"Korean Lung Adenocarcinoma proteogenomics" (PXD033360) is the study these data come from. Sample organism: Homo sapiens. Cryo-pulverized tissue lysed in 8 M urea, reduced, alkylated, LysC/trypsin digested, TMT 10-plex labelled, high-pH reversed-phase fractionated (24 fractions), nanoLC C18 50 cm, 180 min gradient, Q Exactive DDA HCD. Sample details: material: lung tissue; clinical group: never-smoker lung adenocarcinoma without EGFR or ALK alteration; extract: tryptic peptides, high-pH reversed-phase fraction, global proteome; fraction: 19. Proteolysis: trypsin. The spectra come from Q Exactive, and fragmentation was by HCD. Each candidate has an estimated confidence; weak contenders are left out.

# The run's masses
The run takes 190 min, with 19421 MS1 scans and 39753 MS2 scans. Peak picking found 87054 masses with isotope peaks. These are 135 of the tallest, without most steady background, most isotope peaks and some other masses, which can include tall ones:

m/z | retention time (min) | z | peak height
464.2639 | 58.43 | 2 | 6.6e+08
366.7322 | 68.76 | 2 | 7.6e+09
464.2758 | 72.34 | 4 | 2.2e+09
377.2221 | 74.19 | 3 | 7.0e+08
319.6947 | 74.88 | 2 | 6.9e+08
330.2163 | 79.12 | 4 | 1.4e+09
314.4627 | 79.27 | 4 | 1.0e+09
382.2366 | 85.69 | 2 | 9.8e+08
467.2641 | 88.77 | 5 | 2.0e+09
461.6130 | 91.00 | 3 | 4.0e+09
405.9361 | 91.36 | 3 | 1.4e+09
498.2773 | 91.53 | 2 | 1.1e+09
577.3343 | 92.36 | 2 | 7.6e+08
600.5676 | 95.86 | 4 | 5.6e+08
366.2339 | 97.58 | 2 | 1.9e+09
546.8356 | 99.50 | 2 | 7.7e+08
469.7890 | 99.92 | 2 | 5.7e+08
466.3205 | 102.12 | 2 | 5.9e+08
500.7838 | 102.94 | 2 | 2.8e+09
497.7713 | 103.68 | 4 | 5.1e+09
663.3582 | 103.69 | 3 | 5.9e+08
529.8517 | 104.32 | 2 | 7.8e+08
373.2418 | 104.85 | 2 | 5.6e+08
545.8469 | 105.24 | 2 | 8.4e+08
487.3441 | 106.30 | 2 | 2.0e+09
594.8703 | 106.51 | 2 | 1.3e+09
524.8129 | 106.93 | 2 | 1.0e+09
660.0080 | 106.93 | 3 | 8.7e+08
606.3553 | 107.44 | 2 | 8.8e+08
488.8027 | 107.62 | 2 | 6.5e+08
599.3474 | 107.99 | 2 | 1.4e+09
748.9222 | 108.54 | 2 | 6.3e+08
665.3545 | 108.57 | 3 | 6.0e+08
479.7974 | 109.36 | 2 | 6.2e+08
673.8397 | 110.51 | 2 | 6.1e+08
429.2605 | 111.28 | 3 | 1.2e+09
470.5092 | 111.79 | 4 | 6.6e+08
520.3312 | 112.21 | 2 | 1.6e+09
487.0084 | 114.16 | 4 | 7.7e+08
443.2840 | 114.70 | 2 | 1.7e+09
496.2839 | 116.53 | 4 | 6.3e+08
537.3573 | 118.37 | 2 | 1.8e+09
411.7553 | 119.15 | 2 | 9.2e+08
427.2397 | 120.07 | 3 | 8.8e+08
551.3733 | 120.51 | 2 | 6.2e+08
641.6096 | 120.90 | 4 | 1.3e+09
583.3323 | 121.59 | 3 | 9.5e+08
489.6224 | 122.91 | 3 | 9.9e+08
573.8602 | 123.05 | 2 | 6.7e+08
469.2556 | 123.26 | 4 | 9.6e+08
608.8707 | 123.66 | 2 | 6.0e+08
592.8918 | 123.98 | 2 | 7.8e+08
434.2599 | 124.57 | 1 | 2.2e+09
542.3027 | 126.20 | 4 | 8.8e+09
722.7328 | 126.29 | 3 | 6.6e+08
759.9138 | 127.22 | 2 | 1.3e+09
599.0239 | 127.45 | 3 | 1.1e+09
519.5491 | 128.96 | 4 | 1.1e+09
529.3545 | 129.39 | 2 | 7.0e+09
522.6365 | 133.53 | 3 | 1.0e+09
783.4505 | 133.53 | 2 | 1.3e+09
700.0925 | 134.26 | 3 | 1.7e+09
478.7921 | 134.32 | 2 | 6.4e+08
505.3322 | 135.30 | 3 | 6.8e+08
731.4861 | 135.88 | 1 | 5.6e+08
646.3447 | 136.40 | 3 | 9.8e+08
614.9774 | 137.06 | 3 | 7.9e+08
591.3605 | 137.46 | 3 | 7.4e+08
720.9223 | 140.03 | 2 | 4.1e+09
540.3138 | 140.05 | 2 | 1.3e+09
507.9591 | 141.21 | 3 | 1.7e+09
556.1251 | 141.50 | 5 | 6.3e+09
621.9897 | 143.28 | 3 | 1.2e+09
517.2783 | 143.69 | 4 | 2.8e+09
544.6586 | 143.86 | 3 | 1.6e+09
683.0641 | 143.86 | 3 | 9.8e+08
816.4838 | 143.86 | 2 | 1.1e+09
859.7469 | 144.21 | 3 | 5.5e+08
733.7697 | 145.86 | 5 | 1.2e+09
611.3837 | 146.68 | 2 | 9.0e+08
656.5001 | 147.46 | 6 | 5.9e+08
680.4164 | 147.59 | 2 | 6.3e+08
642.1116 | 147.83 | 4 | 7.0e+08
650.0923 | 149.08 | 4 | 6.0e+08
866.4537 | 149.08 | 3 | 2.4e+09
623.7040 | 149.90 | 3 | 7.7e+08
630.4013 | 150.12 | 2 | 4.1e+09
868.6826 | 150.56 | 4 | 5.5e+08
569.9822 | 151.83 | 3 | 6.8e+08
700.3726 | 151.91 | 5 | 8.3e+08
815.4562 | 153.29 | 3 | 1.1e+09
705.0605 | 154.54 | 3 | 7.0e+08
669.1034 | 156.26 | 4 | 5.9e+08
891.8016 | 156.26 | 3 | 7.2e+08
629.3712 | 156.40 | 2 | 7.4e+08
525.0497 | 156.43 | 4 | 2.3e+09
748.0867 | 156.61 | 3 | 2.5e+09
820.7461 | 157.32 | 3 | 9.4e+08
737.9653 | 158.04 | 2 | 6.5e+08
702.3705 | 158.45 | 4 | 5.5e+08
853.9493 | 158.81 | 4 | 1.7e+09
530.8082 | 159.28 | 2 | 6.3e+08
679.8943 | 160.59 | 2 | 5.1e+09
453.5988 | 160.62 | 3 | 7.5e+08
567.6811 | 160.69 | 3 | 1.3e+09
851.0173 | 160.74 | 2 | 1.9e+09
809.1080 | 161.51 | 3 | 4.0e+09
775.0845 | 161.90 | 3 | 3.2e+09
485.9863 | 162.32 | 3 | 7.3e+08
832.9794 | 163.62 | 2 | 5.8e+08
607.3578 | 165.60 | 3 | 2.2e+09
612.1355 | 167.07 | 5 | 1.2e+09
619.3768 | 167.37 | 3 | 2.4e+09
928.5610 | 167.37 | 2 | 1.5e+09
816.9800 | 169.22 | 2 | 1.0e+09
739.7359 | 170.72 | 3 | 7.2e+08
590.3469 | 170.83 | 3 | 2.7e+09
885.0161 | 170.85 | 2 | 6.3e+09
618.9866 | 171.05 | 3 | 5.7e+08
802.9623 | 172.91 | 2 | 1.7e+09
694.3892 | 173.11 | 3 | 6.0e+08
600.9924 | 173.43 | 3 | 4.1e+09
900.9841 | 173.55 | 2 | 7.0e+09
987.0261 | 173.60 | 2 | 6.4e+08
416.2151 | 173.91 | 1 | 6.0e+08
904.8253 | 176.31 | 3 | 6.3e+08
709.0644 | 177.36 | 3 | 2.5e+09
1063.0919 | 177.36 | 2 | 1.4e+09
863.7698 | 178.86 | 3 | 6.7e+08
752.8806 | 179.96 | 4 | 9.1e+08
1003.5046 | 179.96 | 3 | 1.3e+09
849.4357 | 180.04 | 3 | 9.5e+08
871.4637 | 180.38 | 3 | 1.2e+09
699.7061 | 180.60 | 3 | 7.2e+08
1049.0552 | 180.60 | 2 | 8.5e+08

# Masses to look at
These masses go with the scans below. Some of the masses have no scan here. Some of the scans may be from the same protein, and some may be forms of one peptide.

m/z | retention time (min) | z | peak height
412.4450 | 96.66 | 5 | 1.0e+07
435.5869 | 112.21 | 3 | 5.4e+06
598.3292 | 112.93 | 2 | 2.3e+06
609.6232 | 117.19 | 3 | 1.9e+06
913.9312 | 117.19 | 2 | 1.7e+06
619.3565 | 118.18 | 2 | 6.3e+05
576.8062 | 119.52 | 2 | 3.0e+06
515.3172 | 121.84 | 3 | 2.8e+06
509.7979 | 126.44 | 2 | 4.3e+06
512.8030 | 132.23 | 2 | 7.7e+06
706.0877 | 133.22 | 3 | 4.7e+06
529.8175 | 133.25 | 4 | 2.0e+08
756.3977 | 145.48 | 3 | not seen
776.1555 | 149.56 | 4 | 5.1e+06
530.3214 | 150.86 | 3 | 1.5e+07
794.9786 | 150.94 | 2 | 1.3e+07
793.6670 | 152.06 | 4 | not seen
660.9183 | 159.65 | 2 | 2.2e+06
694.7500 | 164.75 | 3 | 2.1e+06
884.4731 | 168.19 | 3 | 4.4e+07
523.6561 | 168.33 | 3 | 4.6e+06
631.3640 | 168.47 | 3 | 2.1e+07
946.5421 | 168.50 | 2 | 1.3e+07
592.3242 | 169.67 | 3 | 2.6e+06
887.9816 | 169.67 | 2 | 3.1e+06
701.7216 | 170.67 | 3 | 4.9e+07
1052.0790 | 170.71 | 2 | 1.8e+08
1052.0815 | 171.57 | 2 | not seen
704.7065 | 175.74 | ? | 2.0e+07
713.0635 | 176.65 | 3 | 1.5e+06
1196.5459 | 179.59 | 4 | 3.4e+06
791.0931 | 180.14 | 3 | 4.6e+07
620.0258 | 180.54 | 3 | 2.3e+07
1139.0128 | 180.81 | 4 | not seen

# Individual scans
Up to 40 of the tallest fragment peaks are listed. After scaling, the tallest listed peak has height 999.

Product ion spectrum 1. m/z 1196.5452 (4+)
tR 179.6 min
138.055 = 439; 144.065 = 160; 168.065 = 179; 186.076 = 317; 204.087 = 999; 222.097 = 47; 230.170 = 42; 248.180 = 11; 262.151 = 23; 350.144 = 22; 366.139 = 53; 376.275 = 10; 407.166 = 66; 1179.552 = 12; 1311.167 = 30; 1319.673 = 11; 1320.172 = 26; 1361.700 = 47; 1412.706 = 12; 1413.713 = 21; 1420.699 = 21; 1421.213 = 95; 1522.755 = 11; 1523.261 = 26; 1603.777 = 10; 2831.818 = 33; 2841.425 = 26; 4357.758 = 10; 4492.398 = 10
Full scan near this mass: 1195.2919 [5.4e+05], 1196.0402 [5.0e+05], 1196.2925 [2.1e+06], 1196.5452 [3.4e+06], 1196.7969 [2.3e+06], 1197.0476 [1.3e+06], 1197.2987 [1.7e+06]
Suggested sequence: unidentified

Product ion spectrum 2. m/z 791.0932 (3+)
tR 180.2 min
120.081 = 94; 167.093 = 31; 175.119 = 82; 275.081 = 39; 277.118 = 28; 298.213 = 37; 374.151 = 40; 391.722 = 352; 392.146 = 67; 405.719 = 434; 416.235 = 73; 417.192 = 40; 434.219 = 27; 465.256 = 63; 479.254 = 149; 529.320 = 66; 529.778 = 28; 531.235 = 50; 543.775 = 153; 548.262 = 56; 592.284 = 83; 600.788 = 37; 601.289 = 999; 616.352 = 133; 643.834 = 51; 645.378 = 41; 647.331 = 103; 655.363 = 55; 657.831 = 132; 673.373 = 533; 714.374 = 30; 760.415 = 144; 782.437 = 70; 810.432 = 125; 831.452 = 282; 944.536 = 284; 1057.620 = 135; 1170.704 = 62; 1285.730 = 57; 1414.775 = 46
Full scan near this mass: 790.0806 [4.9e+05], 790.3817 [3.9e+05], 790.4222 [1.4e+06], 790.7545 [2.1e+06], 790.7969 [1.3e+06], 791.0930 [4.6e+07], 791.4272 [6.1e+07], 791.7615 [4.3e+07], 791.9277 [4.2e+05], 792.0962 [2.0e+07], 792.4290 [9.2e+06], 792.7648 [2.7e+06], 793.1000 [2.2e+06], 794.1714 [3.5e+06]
Suggested sequence: [TMT6plex]-GELSGHFEDLLLAIVNC[Carbamidomethyl]VR 0.99
Source protein: Annexin A3 (ANXA3, P12429)
Fragment annotation: 175.12 y1; 434.22 y3; 548.26 y4; 647.33 y5; 760.42 y6; 831.45 y7; 944.54 y8; 1057.62 y9; 1170.70 y10; 1285.73 y11; 1414.78 y12; 416.24 b2; 529.32 b3; 616.35 b4; 673.37 b5; 810.43 b6; 405.72 b6++; 479.25 b7++; 543.78 b8++; 601.29 b9++; 657.83 b10++; 714.37 b11++; 417.19 y3-NH3; 531.24 y4-NH3; 655.36 b5-H2O; 592.28 b9-H2O++; 645.38 a5; 782.44 a6; 275.08 internal-NC[Carbamidomethyl]; 277.12 internal-FE; 298.21 internal-LLA; 374.15 internal-VNC[Carbamidomethyl]; 392.15 internal-FED; 120.08 Imm-F

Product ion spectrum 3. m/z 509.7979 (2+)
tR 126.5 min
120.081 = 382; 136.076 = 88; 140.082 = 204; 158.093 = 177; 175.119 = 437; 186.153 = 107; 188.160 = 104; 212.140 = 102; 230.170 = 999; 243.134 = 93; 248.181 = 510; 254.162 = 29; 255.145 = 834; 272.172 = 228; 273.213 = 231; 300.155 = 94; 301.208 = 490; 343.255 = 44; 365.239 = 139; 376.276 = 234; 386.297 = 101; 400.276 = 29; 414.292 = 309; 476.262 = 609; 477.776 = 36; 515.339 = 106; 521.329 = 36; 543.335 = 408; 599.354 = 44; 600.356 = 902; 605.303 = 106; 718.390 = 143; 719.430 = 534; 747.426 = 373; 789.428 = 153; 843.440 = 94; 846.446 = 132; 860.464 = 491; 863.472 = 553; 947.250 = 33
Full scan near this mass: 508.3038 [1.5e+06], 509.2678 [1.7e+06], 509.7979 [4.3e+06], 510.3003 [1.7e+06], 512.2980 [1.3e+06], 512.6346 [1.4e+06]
Suggested sequence: [TMT6plex]-ALEGFPR 0.99
Source protein: Stromelysin-3 (MMP11, P24347)
Fragment annotation: 175.12 y1; 272.17 y2; 476.26 y4; 605.30 y5; 718.39 y6; 301.21 b1; 414.29 b2; 543.34 b3; 600.36 b4; 747.43 b5; 158.09 y1-NH3; 254.16 y2-H2O; 255.15 y2-NH3; 273.21 a1; 386.30 a2; 515.34 a3; 719.43 a5; 243.13 internal-LE; 300.16 internal-LEG; 120.08 Imm-F; 230.17 cleaved tag

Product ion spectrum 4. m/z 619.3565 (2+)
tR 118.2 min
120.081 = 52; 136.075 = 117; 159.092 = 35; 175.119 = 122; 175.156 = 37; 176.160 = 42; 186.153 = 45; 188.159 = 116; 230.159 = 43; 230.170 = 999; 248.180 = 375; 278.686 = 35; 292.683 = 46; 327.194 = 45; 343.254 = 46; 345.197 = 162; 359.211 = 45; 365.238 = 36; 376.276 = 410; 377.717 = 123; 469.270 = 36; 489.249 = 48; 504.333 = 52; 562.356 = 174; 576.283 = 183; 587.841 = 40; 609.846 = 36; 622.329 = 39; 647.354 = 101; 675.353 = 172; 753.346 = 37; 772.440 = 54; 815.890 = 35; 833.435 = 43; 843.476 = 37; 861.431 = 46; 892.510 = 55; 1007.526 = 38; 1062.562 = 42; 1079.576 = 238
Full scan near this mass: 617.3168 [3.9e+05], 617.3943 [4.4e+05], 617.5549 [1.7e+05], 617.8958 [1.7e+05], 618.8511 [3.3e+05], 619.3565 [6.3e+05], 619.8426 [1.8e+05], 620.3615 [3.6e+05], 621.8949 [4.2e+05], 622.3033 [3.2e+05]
Suggested sequence: [TMT6plex]-DSGSVWK[TMT6plex] via the M+1 peak 0.98
Source protein: Arylsulfatase D (ARSD, P51689) (or a close relative)
Fragment annotation: 376.28 y1; 562.36 y2; 892.51 y6; 345.20 b1; 489.25 b3; 576.28 b4; 675.35 b5; 861.43 b6; 647.35 a5; 833.44 a6; 609.85 parent-H2O++; 159.09 Imm-W; 230.17 cleaved tag

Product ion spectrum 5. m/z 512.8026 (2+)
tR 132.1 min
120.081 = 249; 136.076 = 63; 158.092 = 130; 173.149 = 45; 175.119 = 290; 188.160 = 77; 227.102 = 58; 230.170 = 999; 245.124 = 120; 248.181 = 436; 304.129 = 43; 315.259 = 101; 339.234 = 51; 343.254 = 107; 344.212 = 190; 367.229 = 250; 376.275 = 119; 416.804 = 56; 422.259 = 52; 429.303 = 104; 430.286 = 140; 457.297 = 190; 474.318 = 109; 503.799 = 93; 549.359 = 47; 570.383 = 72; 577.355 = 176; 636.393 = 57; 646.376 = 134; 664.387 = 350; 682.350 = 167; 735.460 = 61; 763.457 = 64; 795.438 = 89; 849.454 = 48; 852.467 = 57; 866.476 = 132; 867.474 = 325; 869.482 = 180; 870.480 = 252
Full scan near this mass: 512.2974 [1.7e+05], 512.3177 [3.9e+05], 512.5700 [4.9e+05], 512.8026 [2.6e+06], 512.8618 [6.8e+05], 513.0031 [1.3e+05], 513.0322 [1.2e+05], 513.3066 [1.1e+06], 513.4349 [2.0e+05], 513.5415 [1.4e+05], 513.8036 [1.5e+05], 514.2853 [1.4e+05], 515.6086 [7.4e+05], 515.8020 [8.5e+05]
Suggested sequence: [TMT6plex]-LSFSVSR 0.99
Source protein: Large ribosomal subunit protein mL43 (MRPL43, Q8N983)
Fragment annotation: 175.12 y1; 682.35 y6; 343.25 b1; 430.29 b2; 577.36 b3; 664.39 b4; 763.46 b5; 158.09 y1-NH3; 245.12 y2-NH3; 646.38 b4-H2O; 315.26 a1; 549.36 a3; 636.39 a4; 735.46 a5; 503.80 parent-H2O++; 120.08 Imm-F; 230.17 cleaved tag

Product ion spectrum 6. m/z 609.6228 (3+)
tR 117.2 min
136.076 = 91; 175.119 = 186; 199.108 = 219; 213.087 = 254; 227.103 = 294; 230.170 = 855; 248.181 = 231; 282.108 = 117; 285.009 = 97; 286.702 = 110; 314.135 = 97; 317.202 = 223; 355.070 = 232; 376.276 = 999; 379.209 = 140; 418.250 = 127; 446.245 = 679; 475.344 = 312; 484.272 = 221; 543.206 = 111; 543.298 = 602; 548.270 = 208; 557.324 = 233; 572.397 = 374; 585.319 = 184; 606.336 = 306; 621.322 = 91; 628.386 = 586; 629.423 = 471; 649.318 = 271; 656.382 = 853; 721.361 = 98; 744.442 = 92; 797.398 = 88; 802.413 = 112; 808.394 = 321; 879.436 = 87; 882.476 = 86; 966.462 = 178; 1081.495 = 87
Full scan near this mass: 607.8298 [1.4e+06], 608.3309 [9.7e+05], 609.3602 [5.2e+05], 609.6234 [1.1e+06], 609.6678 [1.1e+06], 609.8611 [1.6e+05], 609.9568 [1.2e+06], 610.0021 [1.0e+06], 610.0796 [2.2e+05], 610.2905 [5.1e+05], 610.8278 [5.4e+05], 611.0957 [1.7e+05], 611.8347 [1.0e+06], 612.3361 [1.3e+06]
Suggested sequence: [TMT6plex]-M[Oxidation]GNTPDSASDNLGFR 0.99
Source protein: Inactive C-alpha-formylglycine-generating enzyme 2 (SUMF2, Q8NBJ7)
Fragment annotation: 175.12 y1; 379.21 y3; 606.34 y5; 721.36 y6; 808.39 y7; 879.44 y8; 966.46 y9; 1081.50 y10; 548.27 b3; 649.32 b4; 484.27 b3-CH4SO; 585.32 b4-CH4SO; 797.40 b6-CH4SO; 621.32 a4; 230.17 cleaved tag

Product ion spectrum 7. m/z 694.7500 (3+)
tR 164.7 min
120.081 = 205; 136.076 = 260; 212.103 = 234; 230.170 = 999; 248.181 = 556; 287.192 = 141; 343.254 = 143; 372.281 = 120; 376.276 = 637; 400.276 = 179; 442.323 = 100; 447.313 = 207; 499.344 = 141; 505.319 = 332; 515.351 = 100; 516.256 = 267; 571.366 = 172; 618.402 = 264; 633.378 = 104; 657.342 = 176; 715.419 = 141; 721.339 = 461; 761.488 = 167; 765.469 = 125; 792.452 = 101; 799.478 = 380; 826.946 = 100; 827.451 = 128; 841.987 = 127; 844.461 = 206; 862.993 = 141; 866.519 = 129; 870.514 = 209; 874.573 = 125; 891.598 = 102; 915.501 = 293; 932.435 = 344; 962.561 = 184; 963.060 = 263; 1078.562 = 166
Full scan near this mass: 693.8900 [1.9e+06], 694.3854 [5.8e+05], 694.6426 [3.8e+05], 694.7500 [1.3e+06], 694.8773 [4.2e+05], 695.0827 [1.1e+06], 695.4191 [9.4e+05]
Suggested sequence: [TMT6plex]-GIVSEEAYILFVRK[TMT6plex] 0.99
Source protein: Exosome complex exonuclease RRP44 (DIS3, Q9Y2L1)
Fragment annotation: 376.28 y1; 891.60 y5; 792.45 y11++; 841.99 y12++; 287.19 b1; 400.28 b2; 499.34 b3; 715.42 b5; 844.46 b6; 915.50 b7; 1078.56 b8; 515.35 y2-NH3; 761.49 y4-NH3; 874.57 y5-NH3; 372.28 a2; 120.08 Imm-F; 136.08 Imm-Y; 230.17 cleaved tag

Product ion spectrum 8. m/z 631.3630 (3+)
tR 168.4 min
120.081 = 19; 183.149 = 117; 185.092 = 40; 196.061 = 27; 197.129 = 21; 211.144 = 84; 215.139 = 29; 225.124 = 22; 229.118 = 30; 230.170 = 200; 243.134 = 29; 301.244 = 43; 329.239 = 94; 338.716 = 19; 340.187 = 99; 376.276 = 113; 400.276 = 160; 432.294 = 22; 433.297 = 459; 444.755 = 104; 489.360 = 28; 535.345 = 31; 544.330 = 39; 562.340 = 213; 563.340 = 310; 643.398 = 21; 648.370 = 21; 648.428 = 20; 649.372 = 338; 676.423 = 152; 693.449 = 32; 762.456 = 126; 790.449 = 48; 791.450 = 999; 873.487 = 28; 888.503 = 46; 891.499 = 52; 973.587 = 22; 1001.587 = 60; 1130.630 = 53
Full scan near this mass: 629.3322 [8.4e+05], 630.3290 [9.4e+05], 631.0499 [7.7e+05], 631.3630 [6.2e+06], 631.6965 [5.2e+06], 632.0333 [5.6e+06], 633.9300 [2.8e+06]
Suggested sequence: [TMT6plex]-VAYLDPLELSEGK[TMT6plex] 0.99
Source protein: Basal cell adhesion molecule (BCAM, P50895)
Fragment annotation: 376.28 y1; 433.30 y2; 562.34 y3; 649.37 y4; 762.46 y5; 891.50 y6; 329.24 b1; 400.28 b2; 563.34 b3; 676.42 b4; 791.45 b5; 888.50 b6; 1001.59 b7; 1130.63 b8; 544.33 y3-H2O; 873.49 y6-H2O; 301.24 a1; 535.35 a3; 648.43 a4; 973.59 a7; 183.15 internal-PL-CO; 211.14 internal-PL; 215.14 internal-LE-CO; 225.12 internal-LE-H2O; 229.12 internal-LD; 243.13 internal-LE; 340.19 internal-PLE; 230.17 cleaved tag

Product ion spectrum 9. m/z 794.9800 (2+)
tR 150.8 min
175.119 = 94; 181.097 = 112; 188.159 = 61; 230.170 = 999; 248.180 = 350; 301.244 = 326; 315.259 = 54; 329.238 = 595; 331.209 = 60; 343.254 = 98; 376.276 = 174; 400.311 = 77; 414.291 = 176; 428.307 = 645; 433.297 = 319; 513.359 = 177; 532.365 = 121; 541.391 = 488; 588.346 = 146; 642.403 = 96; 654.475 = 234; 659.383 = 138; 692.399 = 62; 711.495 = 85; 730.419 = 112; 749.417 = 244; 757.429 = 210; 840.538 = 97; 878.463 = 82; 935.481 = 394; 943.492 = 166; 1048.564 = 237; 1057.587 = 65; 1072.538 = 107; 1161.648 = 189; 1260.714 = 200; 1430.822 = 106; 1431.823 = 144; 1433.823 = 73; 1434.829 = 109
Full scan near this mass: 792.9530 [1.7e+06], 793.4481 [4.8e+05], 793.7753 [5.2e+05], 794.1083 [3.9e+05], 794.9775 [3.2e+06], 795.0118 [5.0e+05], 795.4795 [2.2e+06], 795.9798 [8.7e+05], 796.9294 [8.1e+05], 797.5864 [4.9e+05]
Suggested sequence: [TMT6plex]-VVLLGEGC[Carbamidomethyl]VGK[TMT6plex] 0.99
Source protein: Ras-related protein Rab-21 (RAB21, Q9UL25)
Fragment annotation: 376.28 y1; 433.30 y2; 532.37 y3; 692.40 y4; 749.42 y5; 878.46 y6; 935.48 y7; 1048.56 y8; 1161.65 y9; 1260.71 y10; 329.24 b1; 428.31 b2; 541.39 b3; 654.48 b4; 711.50 b5; 840.54 b6; 1057.59 b8; 301.24 a1; 400.31 a2; 230.17 cleaved tag

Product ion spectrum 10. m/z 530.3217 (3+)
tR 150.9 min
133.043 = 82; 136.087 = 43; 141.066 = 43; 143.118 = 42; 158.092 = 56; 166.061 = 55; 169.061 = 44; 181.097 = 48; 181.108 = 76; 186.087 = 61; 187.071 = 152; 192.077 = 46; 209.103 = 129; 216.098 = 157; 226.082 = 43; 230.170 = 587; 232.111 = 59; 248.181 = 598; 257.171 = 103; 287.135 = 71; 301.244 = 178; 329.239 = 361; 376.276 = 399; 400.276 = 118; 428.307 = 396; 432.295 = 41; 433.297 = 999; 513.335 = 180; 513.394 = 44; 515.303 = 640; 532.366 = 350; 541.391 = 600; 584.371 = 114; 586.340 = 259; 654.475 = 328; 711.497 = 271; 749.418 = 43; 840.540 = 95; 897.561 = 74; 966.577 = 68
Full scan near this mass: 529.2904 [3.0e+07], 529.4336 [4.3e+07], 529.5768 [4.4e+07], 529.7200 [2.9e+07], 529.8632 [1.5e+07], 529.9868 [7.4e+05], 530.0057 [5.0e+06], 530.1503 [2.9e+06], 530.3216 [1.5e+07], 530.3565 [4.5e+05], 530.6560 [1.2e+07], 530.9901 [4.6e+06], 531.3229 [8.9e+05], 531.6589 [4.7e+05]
The same neutral mass as scan 9, at another charge and at about the same time. Recurring here: scan 9's b3, b4, b5, b6, y1, y2, y3 and y5.
Suggested sequence: [TMT6plex]-VVLLGEGC[Carbamidomethyl]VGK[TMT6plex] 0.99
Source protein: Ras-related protein Rab-21 (RAB21, Q9UL25)
Fragment annotation: 376.28 y1; 433.30 y2; 532.37 y3; 749.42 y5; 329.24 b1; 428.31 b2; 541.39 b3; 654.48 b4; 711.50 b5; 840.54 b6; 897.56 b7; 301.24 a1; 513.39 a3; 169.06 internal-GE-H2O; 187.07 internal-GE; 133.04 Imm-C(cam); 230.17 cleaved tag

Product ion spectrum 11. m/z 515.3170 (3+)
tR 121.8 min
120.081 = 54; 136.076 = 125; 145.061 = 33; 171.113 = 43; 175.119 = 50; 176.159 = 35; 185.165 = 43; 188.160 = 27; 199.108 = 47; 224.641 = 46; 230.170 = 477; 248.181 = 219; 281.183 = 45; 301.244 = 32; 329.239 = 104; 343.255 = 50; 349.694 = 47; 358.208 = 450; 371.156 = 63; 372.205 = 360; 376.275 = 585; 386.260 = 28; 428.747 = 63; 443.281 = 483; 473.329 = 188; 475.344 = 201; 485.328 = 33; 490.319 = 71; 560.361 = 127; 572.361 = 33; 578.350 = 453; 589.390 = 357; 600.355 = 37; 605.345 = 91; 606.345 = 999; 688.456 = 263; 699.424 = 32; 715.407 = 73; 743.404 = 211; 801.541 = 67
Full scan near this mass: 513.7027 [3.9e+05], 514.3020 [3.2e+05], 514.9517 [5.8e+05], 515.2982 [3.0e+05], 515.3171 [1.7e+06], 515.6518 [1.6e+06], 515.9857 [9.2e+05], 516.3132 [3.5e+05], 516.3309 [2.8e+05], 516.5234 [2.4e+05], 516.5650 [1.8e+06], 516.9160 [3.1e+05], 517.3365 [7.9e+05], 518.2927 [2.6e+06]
Suggested sequence: [TMT6plex]-VNYHLVNVK[TMT6plex] 0.99
Source protein: Methylenetetrahydrofolate reductase (NADPH) (MTHFR, P42898)
Fragment annotation: 376.28 y1; 475.34 y2; 589.39 y3; 688.46 y4; 801.54 y5; 329.24 b1; 443.28 b2; 606.35 b3; 743.40 b4; 372.21 b4++; 428.75 b5++; 572.36 y3-NH3; 301.24 a1; 578.35 a3; 715.41 a4; 136.08 Imm-Y; 230.17 cleaved tag

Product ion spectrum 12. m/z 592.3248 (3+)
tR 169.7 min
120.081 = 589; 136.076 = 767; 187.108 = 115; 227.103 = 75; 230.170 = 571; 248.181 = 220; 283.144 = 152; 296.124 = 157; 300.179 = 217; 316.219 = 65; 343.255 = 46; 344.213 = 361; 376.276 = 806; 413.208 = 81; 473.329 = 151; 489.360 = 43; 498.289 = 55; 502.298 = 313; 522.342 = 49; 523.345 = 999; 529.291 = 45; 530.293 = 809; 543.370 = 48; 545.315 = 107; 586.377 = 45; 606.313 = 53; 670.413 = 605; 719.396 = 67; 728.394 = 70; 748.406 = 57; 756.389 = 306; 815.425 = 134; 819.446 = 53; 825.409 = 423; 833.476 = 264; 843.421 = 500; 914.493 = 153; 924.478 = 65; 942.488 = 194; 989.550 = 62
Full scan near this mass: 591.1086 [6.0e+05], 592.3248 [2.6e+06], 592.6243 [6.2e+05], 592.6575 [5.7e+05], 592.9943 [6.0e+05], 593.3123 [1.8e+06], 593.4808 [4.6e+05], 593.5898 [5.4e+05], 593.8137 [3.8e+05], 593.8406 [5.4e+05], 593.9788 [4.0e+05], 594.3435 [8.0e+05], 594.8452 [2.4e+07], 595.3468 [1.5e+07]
Suggested sequence: [TMT6plex]-NWPESVYFFK[TMT6plex] 0.99
Source protein: Proteoglycan 4 (PRG4, Q92954)
Fragment annotation: 376.28 y1; 523.35 y2; 670.41 y3; 833.48 y4; 344.21 b1; 530.29 b2; 756.39 b4; 843.42 b5; 942.49 b6; 825.41 b5-H2O; 924.48 b6-H2O; 316.22 a1; 502.30 a2; 728.39 a4; 815.43 a5; 914.49 a6; 187.11 internal-SV; 227.10 internal-PE; 120.08 Imm-F; 136.08 Imm-Y; 230.17 cleaved tag

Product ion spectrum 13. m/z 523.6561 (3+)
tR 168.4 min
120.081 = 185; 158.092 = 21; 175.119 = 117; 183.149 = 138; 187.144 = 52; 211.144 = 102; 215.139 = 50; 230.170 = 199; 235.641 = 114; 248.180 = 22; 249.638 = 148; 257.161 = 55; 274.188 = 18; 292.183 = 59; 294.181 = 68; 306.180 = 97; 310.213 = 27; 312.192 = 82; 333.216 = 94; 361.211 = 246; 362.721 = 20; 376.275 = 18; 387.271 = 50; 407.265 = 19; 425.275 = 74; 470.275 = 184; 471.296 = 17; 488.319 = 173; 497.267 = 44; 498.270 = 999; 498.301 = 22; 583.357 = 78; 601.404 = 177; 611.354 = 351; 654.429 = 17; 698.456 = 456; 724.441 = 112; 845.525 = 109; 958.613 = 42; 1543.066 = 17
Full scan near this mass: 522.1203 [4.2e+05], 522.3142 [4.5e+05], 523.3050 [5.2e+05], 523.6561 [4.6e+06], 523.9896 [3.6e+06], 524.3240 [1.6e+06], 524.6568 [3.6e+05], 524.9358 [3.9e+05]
Suggested sequence: [TMT6plex]-MHLLFPLTLVR 0.99
Source protein: Transmembrane protein 59 (TMEM59, Q9BXS4)
Fragment annotation: 175.12 y1; 274.19 y2; 387.27 y3; 488.32 y4; 601.40 y5; 698.46 y6; 845.53 y7; 958.61 y8; 361.21 b1; 498.27 b2; 249.64 b2++; 611.35 b3; 306.18 b3++; 724.44 b4; 362.72 b4++; 158.09 y1-NH3; 257.16 y2-NH3; 471.30 y4-NH3; 333.22 a1; 470.28 a2; 583.36 a3; 183.15 internal-PL-CO; 187.14 internal-LT-CO; 211.14 internal-PL; 215.14 internal-LT; 294.18 internal-PLT-H2O; 312.19 internal-PLT; 425.28 internal-PLTL; 120.08 Imm-F; 230.17 cleaved tag

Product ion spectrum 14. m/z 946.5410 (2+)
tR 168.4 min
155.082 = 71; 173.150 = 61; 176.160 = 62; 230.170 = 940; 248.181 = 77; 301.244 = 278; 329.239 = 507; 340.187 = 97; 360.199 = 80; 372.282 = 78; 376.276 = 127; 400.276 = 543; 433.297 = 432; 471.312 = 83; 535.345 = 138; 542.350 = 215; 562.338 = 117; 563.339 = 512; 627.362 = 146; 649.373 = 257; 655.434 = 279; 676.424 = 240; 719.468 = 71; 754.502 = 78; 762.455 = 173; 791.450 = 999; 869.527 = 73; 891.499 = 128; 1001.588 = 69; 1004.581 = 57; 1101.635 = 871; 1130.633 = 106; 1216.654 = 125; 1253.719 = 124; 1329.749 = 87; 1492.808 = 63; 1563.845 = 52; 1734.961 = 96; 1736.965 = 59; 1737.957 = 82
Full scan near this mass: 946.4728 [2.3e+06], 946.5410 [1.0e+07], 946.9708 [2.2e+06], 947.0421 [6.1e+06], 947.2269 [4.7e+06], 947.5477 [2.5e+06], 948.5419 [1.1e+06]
The same neutral mass as scan 8, at another charge and at about the same time. Shared peaks include scan 8's b7, b8, y1, y2, y3, y4, y5 and y6.
Suggested sequence: [TMT6plex]-VAYLDPLELSEGK[TMT6plex] 0.99
Source protein: Basal cell adhesion molecule (BCAM, P50895)
Fragment annotation: 376.28 y1; 433.30 y2; 562.34 y3; 649.37 y4; 762.46 y5; 891.50 y6; 1004.58 y7; 1101.64 y8; 1216.65 y9; 1329.75 y10; 1492.81 y11; 1563.85 y12; 329.24 b1; 400.28 b2; 563.34 b3; 676.42 b4; 791.45 b5; 1001.59 b7; 1130.63 b8; 301.24 a1; 372.28 a2; 535.35 a3; 340.19 internal-PLE; 230.17 cleaved tag

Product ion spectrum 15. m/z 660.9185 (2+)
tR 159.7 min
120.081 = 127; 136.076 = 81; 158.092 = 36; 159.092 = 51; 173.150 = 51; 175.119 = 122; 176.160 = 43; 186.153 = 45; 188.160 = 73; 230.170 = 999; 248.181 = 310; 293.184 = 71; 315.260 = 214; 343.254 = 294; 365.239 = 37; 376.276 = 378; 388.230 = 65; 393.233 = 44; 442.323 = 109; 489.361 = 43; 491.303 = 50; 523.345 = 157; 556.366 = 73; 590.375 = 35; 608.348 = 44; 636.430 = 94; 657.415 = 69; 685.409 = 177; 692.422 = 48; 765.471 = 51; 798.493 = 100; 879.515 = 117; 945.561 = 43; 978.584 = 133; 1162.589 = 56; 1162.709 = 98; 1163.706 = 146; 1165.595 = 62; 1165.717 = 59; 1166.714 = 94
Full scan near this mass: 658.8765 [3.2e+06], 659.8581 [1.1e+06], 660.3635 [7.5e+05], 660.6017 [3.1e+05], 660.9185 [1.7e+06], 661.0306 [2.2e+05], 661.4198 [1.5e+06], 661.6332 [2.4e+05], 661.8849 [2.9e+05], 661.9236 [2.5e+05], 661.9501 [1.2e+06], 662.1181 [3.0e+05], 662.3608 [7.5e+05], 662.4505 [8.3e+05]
Suggested sequence: [TMT6plex]-IVNELFK[TMT6plex] 0.99
Source protein: UBX domain-containing protein 2B (UBXN2B, Q14CS0)
Fragment annotation: 376.28 y1; 523.35 y2; 636.43 y3; 765.47 y4; 879.52 y5; 978.58 y6; 343.25 b1; 442.32 b2; 556.37 b3; 685.41 b4; 798.49 b5; 945.56 b6; 315.26 a1; 657.42 a4; 120.08 Imm-F; 230.17 cleaved tag

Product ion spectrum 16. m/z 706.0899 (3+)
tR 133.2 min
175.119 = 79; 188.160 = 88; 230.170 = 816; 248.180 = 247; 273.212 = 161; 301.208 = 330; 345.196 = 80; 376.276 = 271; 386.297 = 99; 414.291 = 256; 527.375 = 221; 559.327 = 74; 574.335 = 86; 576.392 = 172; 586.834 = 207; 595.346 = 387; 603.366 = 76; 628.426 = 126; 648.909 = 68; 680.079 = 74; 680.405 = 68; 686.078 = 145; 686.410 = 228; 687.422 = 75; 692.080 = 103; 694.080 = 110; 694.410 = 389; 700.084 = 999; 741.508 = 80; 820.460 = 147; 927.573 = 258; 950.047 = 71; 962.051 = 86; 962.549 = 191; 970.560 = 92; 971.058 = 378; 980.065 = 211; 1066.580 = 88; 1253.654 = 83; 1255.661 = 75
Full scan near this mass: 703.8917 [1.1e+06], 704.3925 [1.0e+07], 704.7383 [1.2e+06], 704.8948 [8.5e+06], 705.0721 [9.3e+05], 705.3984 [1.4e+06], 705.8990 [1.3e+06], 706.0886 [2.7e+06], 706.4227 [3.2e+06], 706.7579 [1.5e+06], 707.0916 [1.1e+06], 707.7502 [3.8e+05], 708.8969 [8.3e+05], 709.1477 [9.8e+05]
Suggested sequence: [TMT6plex]-ALLTLADGRRDESLK[TMT6plex] 0.99
Source protein: Annexin A3 (ANXA3, P12429)
Fragment annotation: 376.28 y1; 576.39 y3; 820.46 y5; 595.35 y8++; 301.21 b1; 414.29 b2; 527.38 b3; 628.43 b4; 741.51 b5; 927.57 b7; 687.42 y4-H2O; 586.83 y8-NH3++; 273.21 a1; 386.30 a2; 700.08 parent-H2O+++; 230.17 cleaved tag

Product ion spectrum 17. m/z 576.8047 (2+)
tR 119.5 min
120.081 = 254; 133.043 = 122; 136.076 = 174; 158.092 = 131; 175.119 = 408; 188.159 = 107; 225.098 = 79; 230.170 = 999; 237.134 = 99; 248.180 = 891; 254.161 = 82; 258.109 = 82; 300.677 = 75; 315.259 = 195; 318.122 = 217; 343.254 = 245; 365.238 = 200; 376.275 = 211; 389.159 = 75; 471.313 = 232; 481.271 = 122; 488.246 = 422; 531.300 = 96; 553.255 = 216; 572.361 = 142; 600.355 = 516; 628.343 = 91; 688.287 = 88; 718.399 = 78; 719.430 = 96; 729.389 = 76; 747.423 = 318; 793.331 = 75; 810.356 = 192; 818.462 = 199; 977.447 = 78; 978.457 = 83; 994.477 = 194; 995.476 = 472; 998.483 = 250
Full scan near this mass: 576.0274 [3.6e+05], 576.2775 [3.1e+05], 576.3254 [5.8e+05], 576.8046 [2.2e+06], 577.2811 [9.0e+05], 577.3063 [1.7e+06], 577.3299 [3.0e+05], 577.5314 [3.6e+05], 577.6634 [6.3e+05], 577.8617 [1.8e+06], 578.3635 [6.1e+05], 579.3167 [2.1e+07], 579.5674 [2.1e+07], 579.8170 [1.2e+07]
Suggested sequence: [TMT6plex]-IQEFAC[Carbamidomethyl]R 0.99
Source protein: Alpha-mannosidase 2C1 (MAN2C1, Q9NTJ4)
Fragment annotation: 175.12 y1; 553.26 y4; 810.36 y6; 343.25 b1; 471.31 b2; 600.36 b3; 747.42 b4; 818.46 b5; 158.09 y1-NH3; 318.12 y2-NH3; 389.16 y3-NH3; 793.33 y6-NH3; 315.26 a1; 572.36 a3; 719.43 a4; 120.08 Imm-F; 133.04 Imm-C(cam); 230.17 cleaved tag

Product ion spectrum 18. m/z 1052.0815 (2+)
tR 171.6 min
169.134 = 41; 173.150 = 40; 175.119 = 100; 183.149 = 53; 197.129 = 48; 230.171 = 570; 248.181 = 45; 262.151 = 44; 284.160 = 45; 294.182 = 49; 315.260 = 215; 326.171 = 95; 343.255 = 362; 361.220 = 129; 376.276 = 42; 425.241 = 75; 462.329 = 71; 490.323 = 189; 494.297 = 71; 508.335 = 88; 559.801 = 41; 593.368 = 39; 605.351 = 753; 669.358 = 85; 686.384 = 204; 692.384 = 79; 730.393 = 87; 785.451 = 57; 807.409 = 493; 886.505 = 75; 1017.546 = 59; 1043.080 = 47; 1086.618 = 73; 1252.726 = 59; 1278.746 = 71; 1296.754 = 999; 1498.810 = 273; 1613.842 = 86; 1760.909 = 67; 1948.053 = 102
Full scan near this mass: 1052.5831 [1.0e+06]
Suggested sequence: [TMT6plex]-LFDSDPITVTVPVEVSR 0.99
Source protein: Clusterin (CLU, P10909)
Fragment annotation: 175.12 y1; 262.15 y2; 361.22 y3; 686.38 y6; 785.45 y7; 886.51 y8; 1086.62 y10; 1296.75 y12; 1498.81 y14; 1613.84 y15; 1760.91 y16; 343.26 b1; 490.32 b2; 605.35 b3; 692.38 b4; 807.41 b5; 1017.55 b7; 669.36 y6-NH3; 1278.75 y12-H2O; 315.26 a1; 462.33 a2; 1043.08 parent-H2O++; 169.13 internal-VP-CO; 197.13 internal-VP; 326.17 internal-DPI; 425.24 internal-VPVE; 230.17 cleaved tag

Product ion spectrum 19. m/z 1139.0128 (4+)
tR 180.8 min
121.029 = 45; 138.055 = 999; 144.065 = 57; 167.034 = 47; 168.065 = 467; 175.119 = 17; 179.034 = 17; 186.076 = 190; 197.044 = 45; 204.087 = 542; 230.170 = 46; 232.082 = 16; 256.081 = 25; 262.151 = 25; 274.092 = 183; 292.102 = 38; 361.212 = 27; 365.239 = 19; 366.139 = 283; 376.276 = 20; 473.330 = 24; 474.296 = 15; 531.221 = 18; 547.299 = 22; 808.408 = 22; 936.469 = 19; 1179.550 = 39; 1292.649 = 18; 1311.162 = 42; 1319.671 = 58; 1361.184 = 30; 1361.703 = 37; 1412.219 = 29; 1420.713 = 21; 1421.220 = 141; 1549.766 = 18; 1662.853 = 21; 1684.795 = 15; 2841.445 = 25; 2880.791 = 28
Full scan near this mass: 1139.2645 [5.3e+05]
Suggested sequence: [TMT6plex]-MLN[Glycan:HexNAc4Hex5NeuAc1]TSSLLEQLNEQFNWVSR via the M+1 peak 0.90
Source protein: Clusterin (CLU, P10909)
Fragment annotation: 175.12 y1; 262.15 y2; 547.30 y4; 808.41 y6; 936.47 y7; 1179.55 y9; 1292.65 y10; 1420.71 y11; 1549.77 y12; 1662.85 y13; 361.21 b1; 474.30 b2; 138.06 HexNAc fragment; 144.07 HexNAc fragment; 168.07 HexNAc-2H2O; 186.08 HexNAc-H2O; 204.09 HexNAc; 274.09 NeuAc-H2O; 292.10 NeuAc; 366.14 HexHexNAc; 1319.67 Y0++; 1421.22 Y1++; 1684.80 Y4++; 2841.45 Y1; 230.17 cleaved tag

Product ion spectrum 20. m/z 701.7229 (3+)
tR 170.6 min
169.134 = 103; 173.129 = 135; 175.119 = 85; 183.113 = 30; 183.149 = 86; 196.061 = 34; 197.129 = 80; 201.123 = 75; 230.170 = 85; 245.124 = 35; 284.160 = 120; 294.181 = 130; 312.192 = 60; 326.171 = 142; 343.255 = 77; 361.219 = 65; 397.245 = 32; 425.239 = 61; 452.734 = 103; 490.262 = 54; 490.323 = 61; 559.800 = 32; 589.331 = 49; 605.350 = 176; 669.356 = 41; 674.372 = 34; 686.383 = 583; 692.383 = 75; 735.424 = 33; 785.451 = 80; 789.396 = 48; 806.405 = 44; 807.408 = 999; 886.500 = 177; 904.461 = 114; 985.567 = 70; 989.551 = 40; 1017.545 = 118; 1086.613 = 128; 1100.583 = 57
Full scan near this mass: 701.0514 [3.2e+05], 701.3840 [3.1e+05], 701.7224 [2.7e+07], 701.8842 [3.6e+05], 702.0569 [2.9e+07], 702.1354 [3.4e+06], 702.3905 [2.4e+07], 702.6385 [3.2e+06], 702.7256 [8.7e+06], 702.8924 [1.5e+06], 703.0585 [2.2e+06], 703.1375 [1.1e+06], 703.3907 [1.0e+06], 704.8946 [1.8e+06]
The same neutral mass as scan 18, in a different charge state. Recurring here: that scan's b5, b7, y1, y3, y6, y7, y8 and y10.
Suggested sequence: [TMT6plex]-LFDSDPITVTVPVEVSR 0.99
Source protein: Clusterin (CLU, P10909)
Fragment annotation: 175.12 y1; 361.22 y3; 490.26 y4; 589.33 y5; 686.38 y6; 785.45 y7; 886.50 y8; 985.57 y9; 1086.61 y10; 343.26 b1; 490.32 b2; 605.35 b3; 692.38 b4; 807.41 b5; 904.46 b6; 1017.55 b7; 245.12 y2-NH3; 669.36 y6-NH3; 674.37 b4-H2O; 789.40 b5-H2O; 1100.58 b8-H2O; 989.55 a7; 169.13 internal-VP-CO; 173.13 internal-TV-CO; 183.11 internal-TV-H2O; 197.13 internal-VP; 201.12 internal-TV; 294.18 internal-PIT-H2O; 312.19 internal-PIT; 326.17 internal-DPI; 397.25 internal-VTVP; 425.24 internal-VPVE; 230.17 cleaved tag

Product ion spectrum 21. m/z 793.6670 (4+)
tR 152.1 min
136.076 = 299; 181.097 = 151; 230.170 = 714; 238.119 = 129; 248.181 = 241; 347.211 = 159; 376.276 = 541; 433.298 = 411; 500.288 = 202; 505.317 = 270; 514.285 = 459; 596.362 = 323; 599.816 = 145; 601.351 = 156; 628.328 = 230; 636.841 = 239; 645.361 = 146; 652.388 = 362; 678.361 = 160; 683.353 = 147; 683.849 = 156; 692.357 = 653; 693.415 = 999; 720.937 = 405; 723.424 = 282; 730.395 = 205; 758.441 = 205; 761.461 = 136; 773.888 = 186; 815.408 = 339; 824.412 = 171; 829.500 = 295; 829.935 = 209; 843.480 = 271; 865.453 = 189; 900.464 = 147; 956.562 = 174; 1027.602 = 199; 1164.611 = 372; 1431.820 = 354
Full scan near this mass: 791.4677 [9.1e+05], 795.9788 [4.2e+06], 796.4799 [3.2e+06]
Suggested sequence: [TMT6plex]-VTNGELLAQYM[Oxidation]ADAASELGPTTPYGK[TMT6plex] 0.90
Source protein: Endophilin-B2 (SH3GLB2, Q9NR46)
Fragment annotation: 376.28 y1; 433.30 y2; 596.36 y3; 693.42 y4; 347.21 y4++; 601.35 b4; 730.40 b5; 843.48 b6; 956.56 b7; 1027.60 b8; 136.08 Imm-Y; 230.17 cleaved tag

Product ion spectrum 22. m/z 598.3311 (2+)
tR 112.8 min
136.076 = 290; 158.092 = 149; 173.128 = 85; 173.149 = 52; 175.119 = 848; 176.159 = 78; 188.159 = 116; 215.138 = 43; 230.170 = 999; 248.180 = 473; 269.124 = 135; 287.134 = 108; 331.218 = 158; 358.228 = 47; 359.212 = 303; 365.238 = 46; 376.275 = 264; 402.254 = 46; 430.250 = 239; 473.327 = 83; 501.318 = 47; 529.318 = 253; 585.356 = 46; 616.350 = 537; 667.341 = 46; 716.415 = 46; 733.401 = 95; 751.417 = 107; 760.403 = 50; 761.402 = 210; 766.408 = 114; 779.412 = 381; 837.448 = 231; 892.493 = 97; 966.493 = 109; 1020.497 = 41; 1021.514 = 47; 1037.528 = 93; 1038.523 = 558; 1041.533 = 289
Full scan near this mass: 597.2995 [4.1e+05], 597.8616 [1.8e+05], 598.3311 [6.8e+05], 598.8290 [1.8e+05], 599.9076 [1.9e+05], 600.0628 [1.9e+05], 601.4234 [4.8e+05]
Suggested sequence: [TMT6plex]-EAVSYIER 0.99
Source protein: Arylsulfatase D (ARSD, P51689)
Fragment annotation: 175.12 y1; 667.34 y5; 766.41 y6; 837.45 y7; 359.21 b1; 430.25 b2; 529.32 b3; 616.35 b4; 779.41 b5; 892.49 b6; 158.09 y1-NH3; 287.13 y2-NH3; 761.40 b5-H2O; 331.22 a1; 402.25 a2; 501.32 a3; 751.42 a5; 136.08 Imm-Y; 230.17 cleaved tag

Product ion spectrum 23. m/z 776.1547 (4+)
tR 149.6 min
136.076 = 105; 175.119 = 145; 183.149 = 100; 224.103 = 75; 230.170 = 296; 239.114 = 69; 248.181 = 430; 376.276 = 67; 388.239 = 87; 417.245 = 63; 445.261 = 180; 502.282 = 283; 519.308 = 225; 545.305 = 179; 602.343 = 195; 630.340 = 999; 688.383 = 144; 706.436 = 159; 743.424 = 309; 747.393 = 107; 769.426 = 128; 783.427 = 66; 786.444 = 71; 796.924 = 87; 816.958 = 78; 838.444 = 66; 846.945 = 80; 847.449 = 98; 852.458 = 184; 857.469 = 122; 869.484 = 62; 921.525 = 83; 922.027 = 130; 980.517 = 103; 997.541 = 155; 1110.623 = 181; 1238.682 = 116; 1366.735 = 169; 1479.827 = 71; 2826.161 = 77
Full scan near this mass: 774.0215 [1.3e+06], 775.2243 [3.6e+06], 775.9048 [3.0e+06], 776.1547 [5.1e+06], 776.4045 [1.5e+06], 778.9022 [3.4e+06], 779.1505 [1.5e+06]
Suggested sequence: [TMT6plex]-SAGGQLNSSGPSASQLQQLQM[Oxidation]QLQLER 0.90
Source protein: E3 ubiquitin-protein ligase KCMF1 (KCMF1, Q9P0J7)
Fragment annotation: 175.12 y1; 417.25 y3; 545.31 y4; 786.44 y6; 388.24 b2; 445.26 b3; 502.28 b4; 630.34 b5; 743.42 b6; 857.47 b7; 769.43 y6-NH3; 869.48 y7-CH4SO; 997.54 y8-CH4SO; 1110.62 y9-CH4SO; 1238.68 y10-CH4SO; 1366.74 y11-CH4SO; 1479.83 y12-CH4SO; 602.34 a5; 230.17 cleaved tag

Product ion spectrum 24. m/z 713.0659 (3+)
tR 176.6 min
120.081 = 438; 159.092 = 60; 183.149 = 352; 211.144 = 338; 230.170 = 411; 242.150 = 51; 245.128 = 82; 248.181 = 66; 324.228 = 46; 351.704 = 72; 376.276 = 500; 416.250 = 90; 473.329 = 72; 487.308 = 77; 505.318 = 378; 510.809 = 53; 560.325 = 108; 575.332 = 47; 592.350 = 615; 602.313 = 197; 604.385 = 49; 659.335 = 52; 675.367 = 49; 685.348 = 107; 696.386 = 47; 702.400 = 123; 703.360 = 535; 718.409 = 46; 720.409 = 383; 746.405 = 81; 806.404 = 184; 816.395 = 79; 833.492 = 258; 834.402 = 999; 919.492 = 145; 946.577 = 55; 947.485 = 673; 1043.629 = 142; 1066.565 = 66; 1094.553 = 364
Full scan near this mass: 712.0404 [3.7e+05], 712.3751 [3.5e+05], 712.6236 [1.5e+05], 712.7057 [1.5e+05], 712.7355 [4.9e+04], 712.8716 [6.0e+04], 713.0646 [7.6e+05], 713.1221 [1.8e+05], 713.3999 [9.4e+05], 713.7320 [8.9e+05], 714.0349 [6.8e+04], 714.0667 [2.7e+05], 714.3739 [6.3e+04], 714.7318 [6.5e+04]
Suggested sequence: [TMT6plex]-WGETMIFPLIQSEK[TMT6plex] 0.99
Source protein: Tandem C2 domains nuclear protein (TC2N, Q8N9U0)
Fragment annotation: 376.28 y1; 505.32 y2; 592.35 y3; 720.41 y4; 833.49 y5; 946.58 y6; 1043.63 y7; 416.25 b1; 602.31 b3; 703.36 b4; 834.40 b5; 947.49 b6; 1094.55 b7; 487.31 y2-H2O; 702.40 y4-H2O; 351.70 y4-H2O++; 685.35 b4-H2O; 816.40 b5-H2O; 675.37 a4; 806.40 a5; 919.49 a6; 1066.57 a7; 183.15 internal-PL-CO; 211.14 internal-PL; 242.15 internal-IQ; 245.13 internal-FP; 324.23 internal-PLI; 120.08 Imm-F; 159.09 Imm-W; 230.17 cleaved tag

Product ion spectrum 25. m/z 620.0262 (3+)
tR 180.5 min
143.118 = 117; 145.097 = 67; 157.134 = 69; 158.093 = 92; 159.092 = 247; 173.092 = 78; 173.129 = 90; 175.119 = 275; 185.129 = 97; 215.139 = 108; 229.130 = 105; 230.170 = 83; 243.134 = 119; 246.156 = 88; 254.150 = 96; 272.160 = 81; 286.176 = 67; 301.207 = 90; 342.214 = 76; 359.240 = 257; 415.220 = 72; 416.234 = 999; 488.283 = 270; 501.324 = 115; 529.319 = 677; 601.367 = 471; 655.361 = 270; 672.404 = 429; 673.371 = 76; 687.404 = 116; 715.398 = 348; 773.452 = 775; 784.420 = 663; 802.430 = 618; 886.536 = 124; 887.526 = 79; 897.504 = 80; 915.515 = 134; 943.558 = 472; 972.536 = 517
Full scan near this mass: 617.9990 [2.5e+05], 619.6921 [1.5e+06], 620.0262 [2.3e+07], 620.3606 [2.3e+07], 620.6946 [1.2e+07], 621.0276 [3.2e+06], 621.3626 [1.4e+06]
Suggested sequence: [TMT6plex]-ADIWSLGITAIELAR 0.99
Source protein: Serine/threonine-protein kinase 24 (STK24, Q9Y6E0)
Fragment annotation: 175.12 y1; 246.16 y2; 359.24 y3; 488.28 y4; 601.37 y5; 672.40 y6; 773.45 y7; 886.54 y8; 943.56 y9; 301.21 b1; 416.23 b2; 529.32 b3; 715.40 b4; 802.43 b5; 915.52 b6; 972.54 b7; 158.09 y1-NH3; 229.13 y2-NH3; 342.21 y3-NH3; 784.42 b5-H2O; 897.50 b6-H2O; 501.32 a3; 687.40 a4; 145.10 internal-TA-CO; 157.13 internal-AI-CO; 173.09 internal-TA; 185.13 internal-AI; 215.14 internal-IT; 243.13 internal-IE; 254.15 internal-GIT-H2O; 272.16 internal-GIT; 286.18 internal-ITA; 415.22 internal-TAIE; 159.09 Imm-W; 230.17 cleaved tag

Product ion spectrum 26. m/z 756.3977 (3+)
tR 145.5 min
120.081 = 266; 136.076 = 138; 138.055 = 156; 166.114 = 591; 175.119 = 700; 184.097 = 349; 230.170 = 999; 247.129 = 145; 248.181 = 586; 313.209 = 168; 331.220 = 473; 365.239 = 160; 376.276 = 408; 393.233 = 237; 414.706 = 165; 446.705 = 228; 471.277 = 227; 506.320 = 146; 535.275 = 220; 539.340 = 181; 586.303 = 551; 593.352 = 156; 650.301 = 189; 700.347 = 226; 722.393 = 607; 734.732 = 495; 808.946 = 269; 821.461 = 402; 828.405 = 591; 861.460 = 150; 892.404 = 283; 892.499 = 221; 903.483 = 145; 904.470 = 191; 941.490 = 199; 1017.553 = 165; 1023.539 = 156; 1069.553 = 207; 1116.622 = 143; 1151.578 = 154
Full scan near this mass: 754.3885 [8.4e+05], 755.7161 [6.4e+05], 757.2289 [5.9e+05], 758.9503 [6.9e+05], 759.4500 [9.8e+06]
Suggested sequence: [TMT6plex]-M[Oxidation]SADNQLQVIFITNDRR via the M+1 peak 0.85; another sequence or form 0.15
Source protein: Exosome complex exonuclease RRP44 (DIS3, Q9Y2L1)
Fragment annotation: 175.12 y1; 331.22 y2; 166.11 y2++; 808.95 y13++; 535.28 b3; 650.30 b4; 892.40 b6; 313.21 y2-H2O; 903.48 y7-H2O; 904.47 y7-NH3; 1017.55 y8-NH3; 1116.62 y9-NH3; 471.28 b3-CH4SO; 586.30 b4-CH4SO; 700.35 b5-CH4SO; 828.41 b6-CH4SO; 941.49 b7-CH4SO; 1069.55 b8-CH4SO; 734.73 parent-CH4SO+++; 120.08 Imm-F; 230.17 cleaved tag

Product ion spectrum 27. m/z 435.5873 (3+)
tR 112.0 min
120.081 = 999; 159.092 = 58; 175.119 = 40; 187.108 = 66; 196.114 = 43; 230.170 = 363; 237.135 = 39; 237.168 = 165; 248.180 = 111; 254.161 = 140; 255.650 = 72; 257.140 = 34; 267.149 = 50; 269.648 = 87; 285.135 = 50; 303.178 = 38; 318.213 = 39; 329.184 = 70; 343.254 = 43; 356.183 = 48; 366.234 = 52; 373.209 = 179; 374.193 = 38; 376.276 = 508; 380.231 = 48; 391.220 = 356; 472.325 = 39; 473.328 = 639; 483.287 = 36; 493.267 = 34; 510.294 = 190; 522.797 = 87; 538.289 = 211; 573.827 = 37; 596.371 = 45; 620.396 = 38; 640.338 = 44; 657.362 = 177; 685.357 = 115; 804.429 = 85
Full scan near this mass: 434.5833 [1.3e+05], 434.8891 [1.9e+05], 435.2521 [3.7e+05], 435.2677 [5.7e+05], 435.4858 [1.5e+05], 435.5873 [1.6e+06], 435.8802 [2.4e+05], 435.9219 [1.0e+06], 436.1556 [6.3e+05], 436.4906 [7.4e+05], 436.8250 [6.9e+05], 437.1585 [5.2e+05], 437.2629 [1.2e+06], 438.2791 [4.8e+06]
Suggested sequence: RPHFFFPK[TMT6plex] 0.99
Source protein: Clusterin (CLU, P10909)
Fragment annotation: 376.28 y1; 473.33 y2; 237.17 y2++; 620.40 y3; 254.16 b2; 391.22 b3; 196.11 b3++; 538.29 b4; 269.65 b4++; 685.36 b5; 237.14 b2-NH3; 373.21 b3-H2O; 374.19 b3-NH3; 187.11 b3-H2O++; 510.29 a4; 657.36 a5; 257.14 internal-HF-CO; 285.14 internal-HF; 120.08 Imm-F; 230.17 cleaved tag

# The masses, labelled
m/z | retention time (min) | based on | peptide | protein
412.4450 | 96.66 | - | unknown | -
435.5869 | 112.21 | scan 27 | RPHFFFPK[TMT6plex] | CLU
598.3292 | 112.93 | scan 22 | [TMT6plex]-EAVSYIER | ARSD
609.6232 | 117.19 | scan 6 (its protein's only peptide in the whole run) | [TMT6plex]-M[Oxidation]GNTPDSASDNLGFR | SUMF2 (rests on one peptide)
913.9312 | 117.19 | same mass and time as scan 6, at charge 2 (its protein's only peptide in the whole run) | [TMT6plex]-M[Oxidation]GNTPDSASDNLGFR | SUMF2 (rests on one peptide)
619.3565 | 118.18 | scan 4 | [TMT6plex]-DSGSVWK[TMT6plex] via the M+1 peak | ARSD (or a close relative)
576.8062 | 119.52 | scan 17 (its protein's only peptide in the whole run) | [TMT6plex]-IQEFAC[Carbamidomethyl]R | MAN2C1 (rests on one peptide)
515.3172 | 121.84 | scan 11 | [TMT6plex]-VNYHLVNVK[TMT6plex] | MTHFR
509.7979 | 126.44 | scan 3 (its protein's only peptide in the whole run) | [TMT6plex]-ALEGFPR | MMP11 (rests on one peptide)
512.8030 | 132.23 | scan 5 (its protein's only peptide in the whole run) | [TMT6plex]-LSFSVSR | MRPL43 (rests on one peptide)
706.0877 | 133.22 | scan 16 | [TMT6plex]-ALLTLADGRRDESLK[TMT6plex] | ANXA3
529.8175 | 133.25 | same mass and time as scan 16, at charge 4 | [TMT6plex]-ALLTLADGRRDESLK[TMT6plex] | ANXA3
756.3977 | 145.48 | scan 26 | [TMT6plex]-M[Oxidation]SADNQLQVIFITNDRR via the M+1 peak | DIS3
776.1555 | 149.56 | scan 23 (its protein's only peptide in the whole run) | [TMT6plex]-SAGGQLNSSGPSASQLQQLQM[Oxidation]QLQLER | KCMF1 (rests on one peptide)
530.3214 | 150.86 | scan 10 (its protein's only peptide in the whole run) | [TMT6plex]-VVLLGEGC[Carbamidomethyl]VGK[TMT6plex] | RAB21 (rests on one peptide)
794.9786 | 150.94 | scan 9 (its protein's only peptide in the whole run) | [TMT6plex]-VVLLGEGC[Carbamidomethyl]VGK[TMT6plex] | RAB21 (rests on one peptide)
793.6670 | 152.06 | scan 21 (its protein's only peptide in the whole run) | [TMT6plex]-VTNGELLAQYM[Oxidation]ADAASELGPTTPYGK[TMT6plex] | SH3GLB2 (rests on one peptide)
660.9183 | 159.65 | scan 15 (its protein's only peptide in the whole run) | [TMT6plex]-IVNELFK[TMT6plex] | UBXN2B (rests on one peptide)
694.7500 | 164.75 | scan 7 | [TMT6plex]-GIVSEEAYILFVRK[TMT6plex] | DIS3
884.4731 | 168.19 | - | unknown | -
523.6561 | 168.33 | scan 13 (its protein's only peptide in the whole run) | [TMT6plex]-MHLLFPLTLVR | TMEM59 (rests on one peptide)
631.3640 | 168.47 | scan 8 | [TMT6plex]-VAYLDPLELSEGK[TMT6plex] | BCAM
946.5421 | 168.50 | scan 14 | [TMT6plex]-VAYLDPLELSEGK[TMT6plex] | BCAM
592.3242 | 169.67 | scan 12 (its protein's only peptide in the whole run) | [TMT6plex]-NWPESVYFFK[TMT6plex] | PRG4 (rests on one peptide)
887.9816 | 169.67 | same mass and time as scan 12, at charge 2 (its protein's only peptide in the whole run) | [TMT6plex]-NWPESVYFFK[TMT6plex] | PRG4 (rests on one peptide)
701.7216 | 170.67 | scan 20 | [TMT6plex]-LFDSDPITVTVPVEVSR | CLU
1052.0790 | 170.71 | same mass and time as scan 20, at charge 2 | [TMT6plex]-LFDSDPITVTVPVEVSR | CLU
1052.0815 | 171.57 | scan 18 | [TMT6plex]-LFDSDPITVTVPVEVSR | CLU
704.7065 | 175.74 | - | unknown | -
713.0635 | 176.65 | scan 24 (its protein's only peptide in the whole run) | [TMT6plex]-WGETMIFPLIQSEK[TMT6plex] | TC2N (rests on one peptide)
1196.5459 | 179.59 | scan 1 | unknown | -
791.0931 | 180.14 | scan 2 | [TMT6plex]-GELSGHFEDLLLAIVNC[Carbamidomethyl]VR | ANXA3
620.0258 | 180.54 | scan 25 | [TMT6plex]-ADIWSLGITAIELAR | STK24
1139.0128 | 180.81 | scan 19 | [TMT6plex]-MLN[Glycan:HexNAc4Hex5NeuAc1]TSSLLEQLNEQFNWVSR via the M+1 peak | CLU

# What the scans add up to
- Scans 2 and 16: 2 peptides of Annexin A3 (ANXA3, P12429). These scans cover residues 155-169 and 230-248 of its 323 residues.
- Scans 4 and 22: 2 peptides of Arylsulfatase D (ARSD, P51689). These scans cover residues 281-288 and 473-479 of its 593 residues. 1 of the peptides could also come from a close relative.
- Scans 7 and 26: 2 peptides of Exosome complex exonuclease RRP44 (DIS3, Q9Y2L1). These scans cover residues 163-179 and 844-857 of its 958 residues.
- Scans 18, 19, 20 and 27: 3 peptides of Clusterin (CLU, P10909). These scans cover residues 215-222, 352-371 and 409-425 of its 449 residues.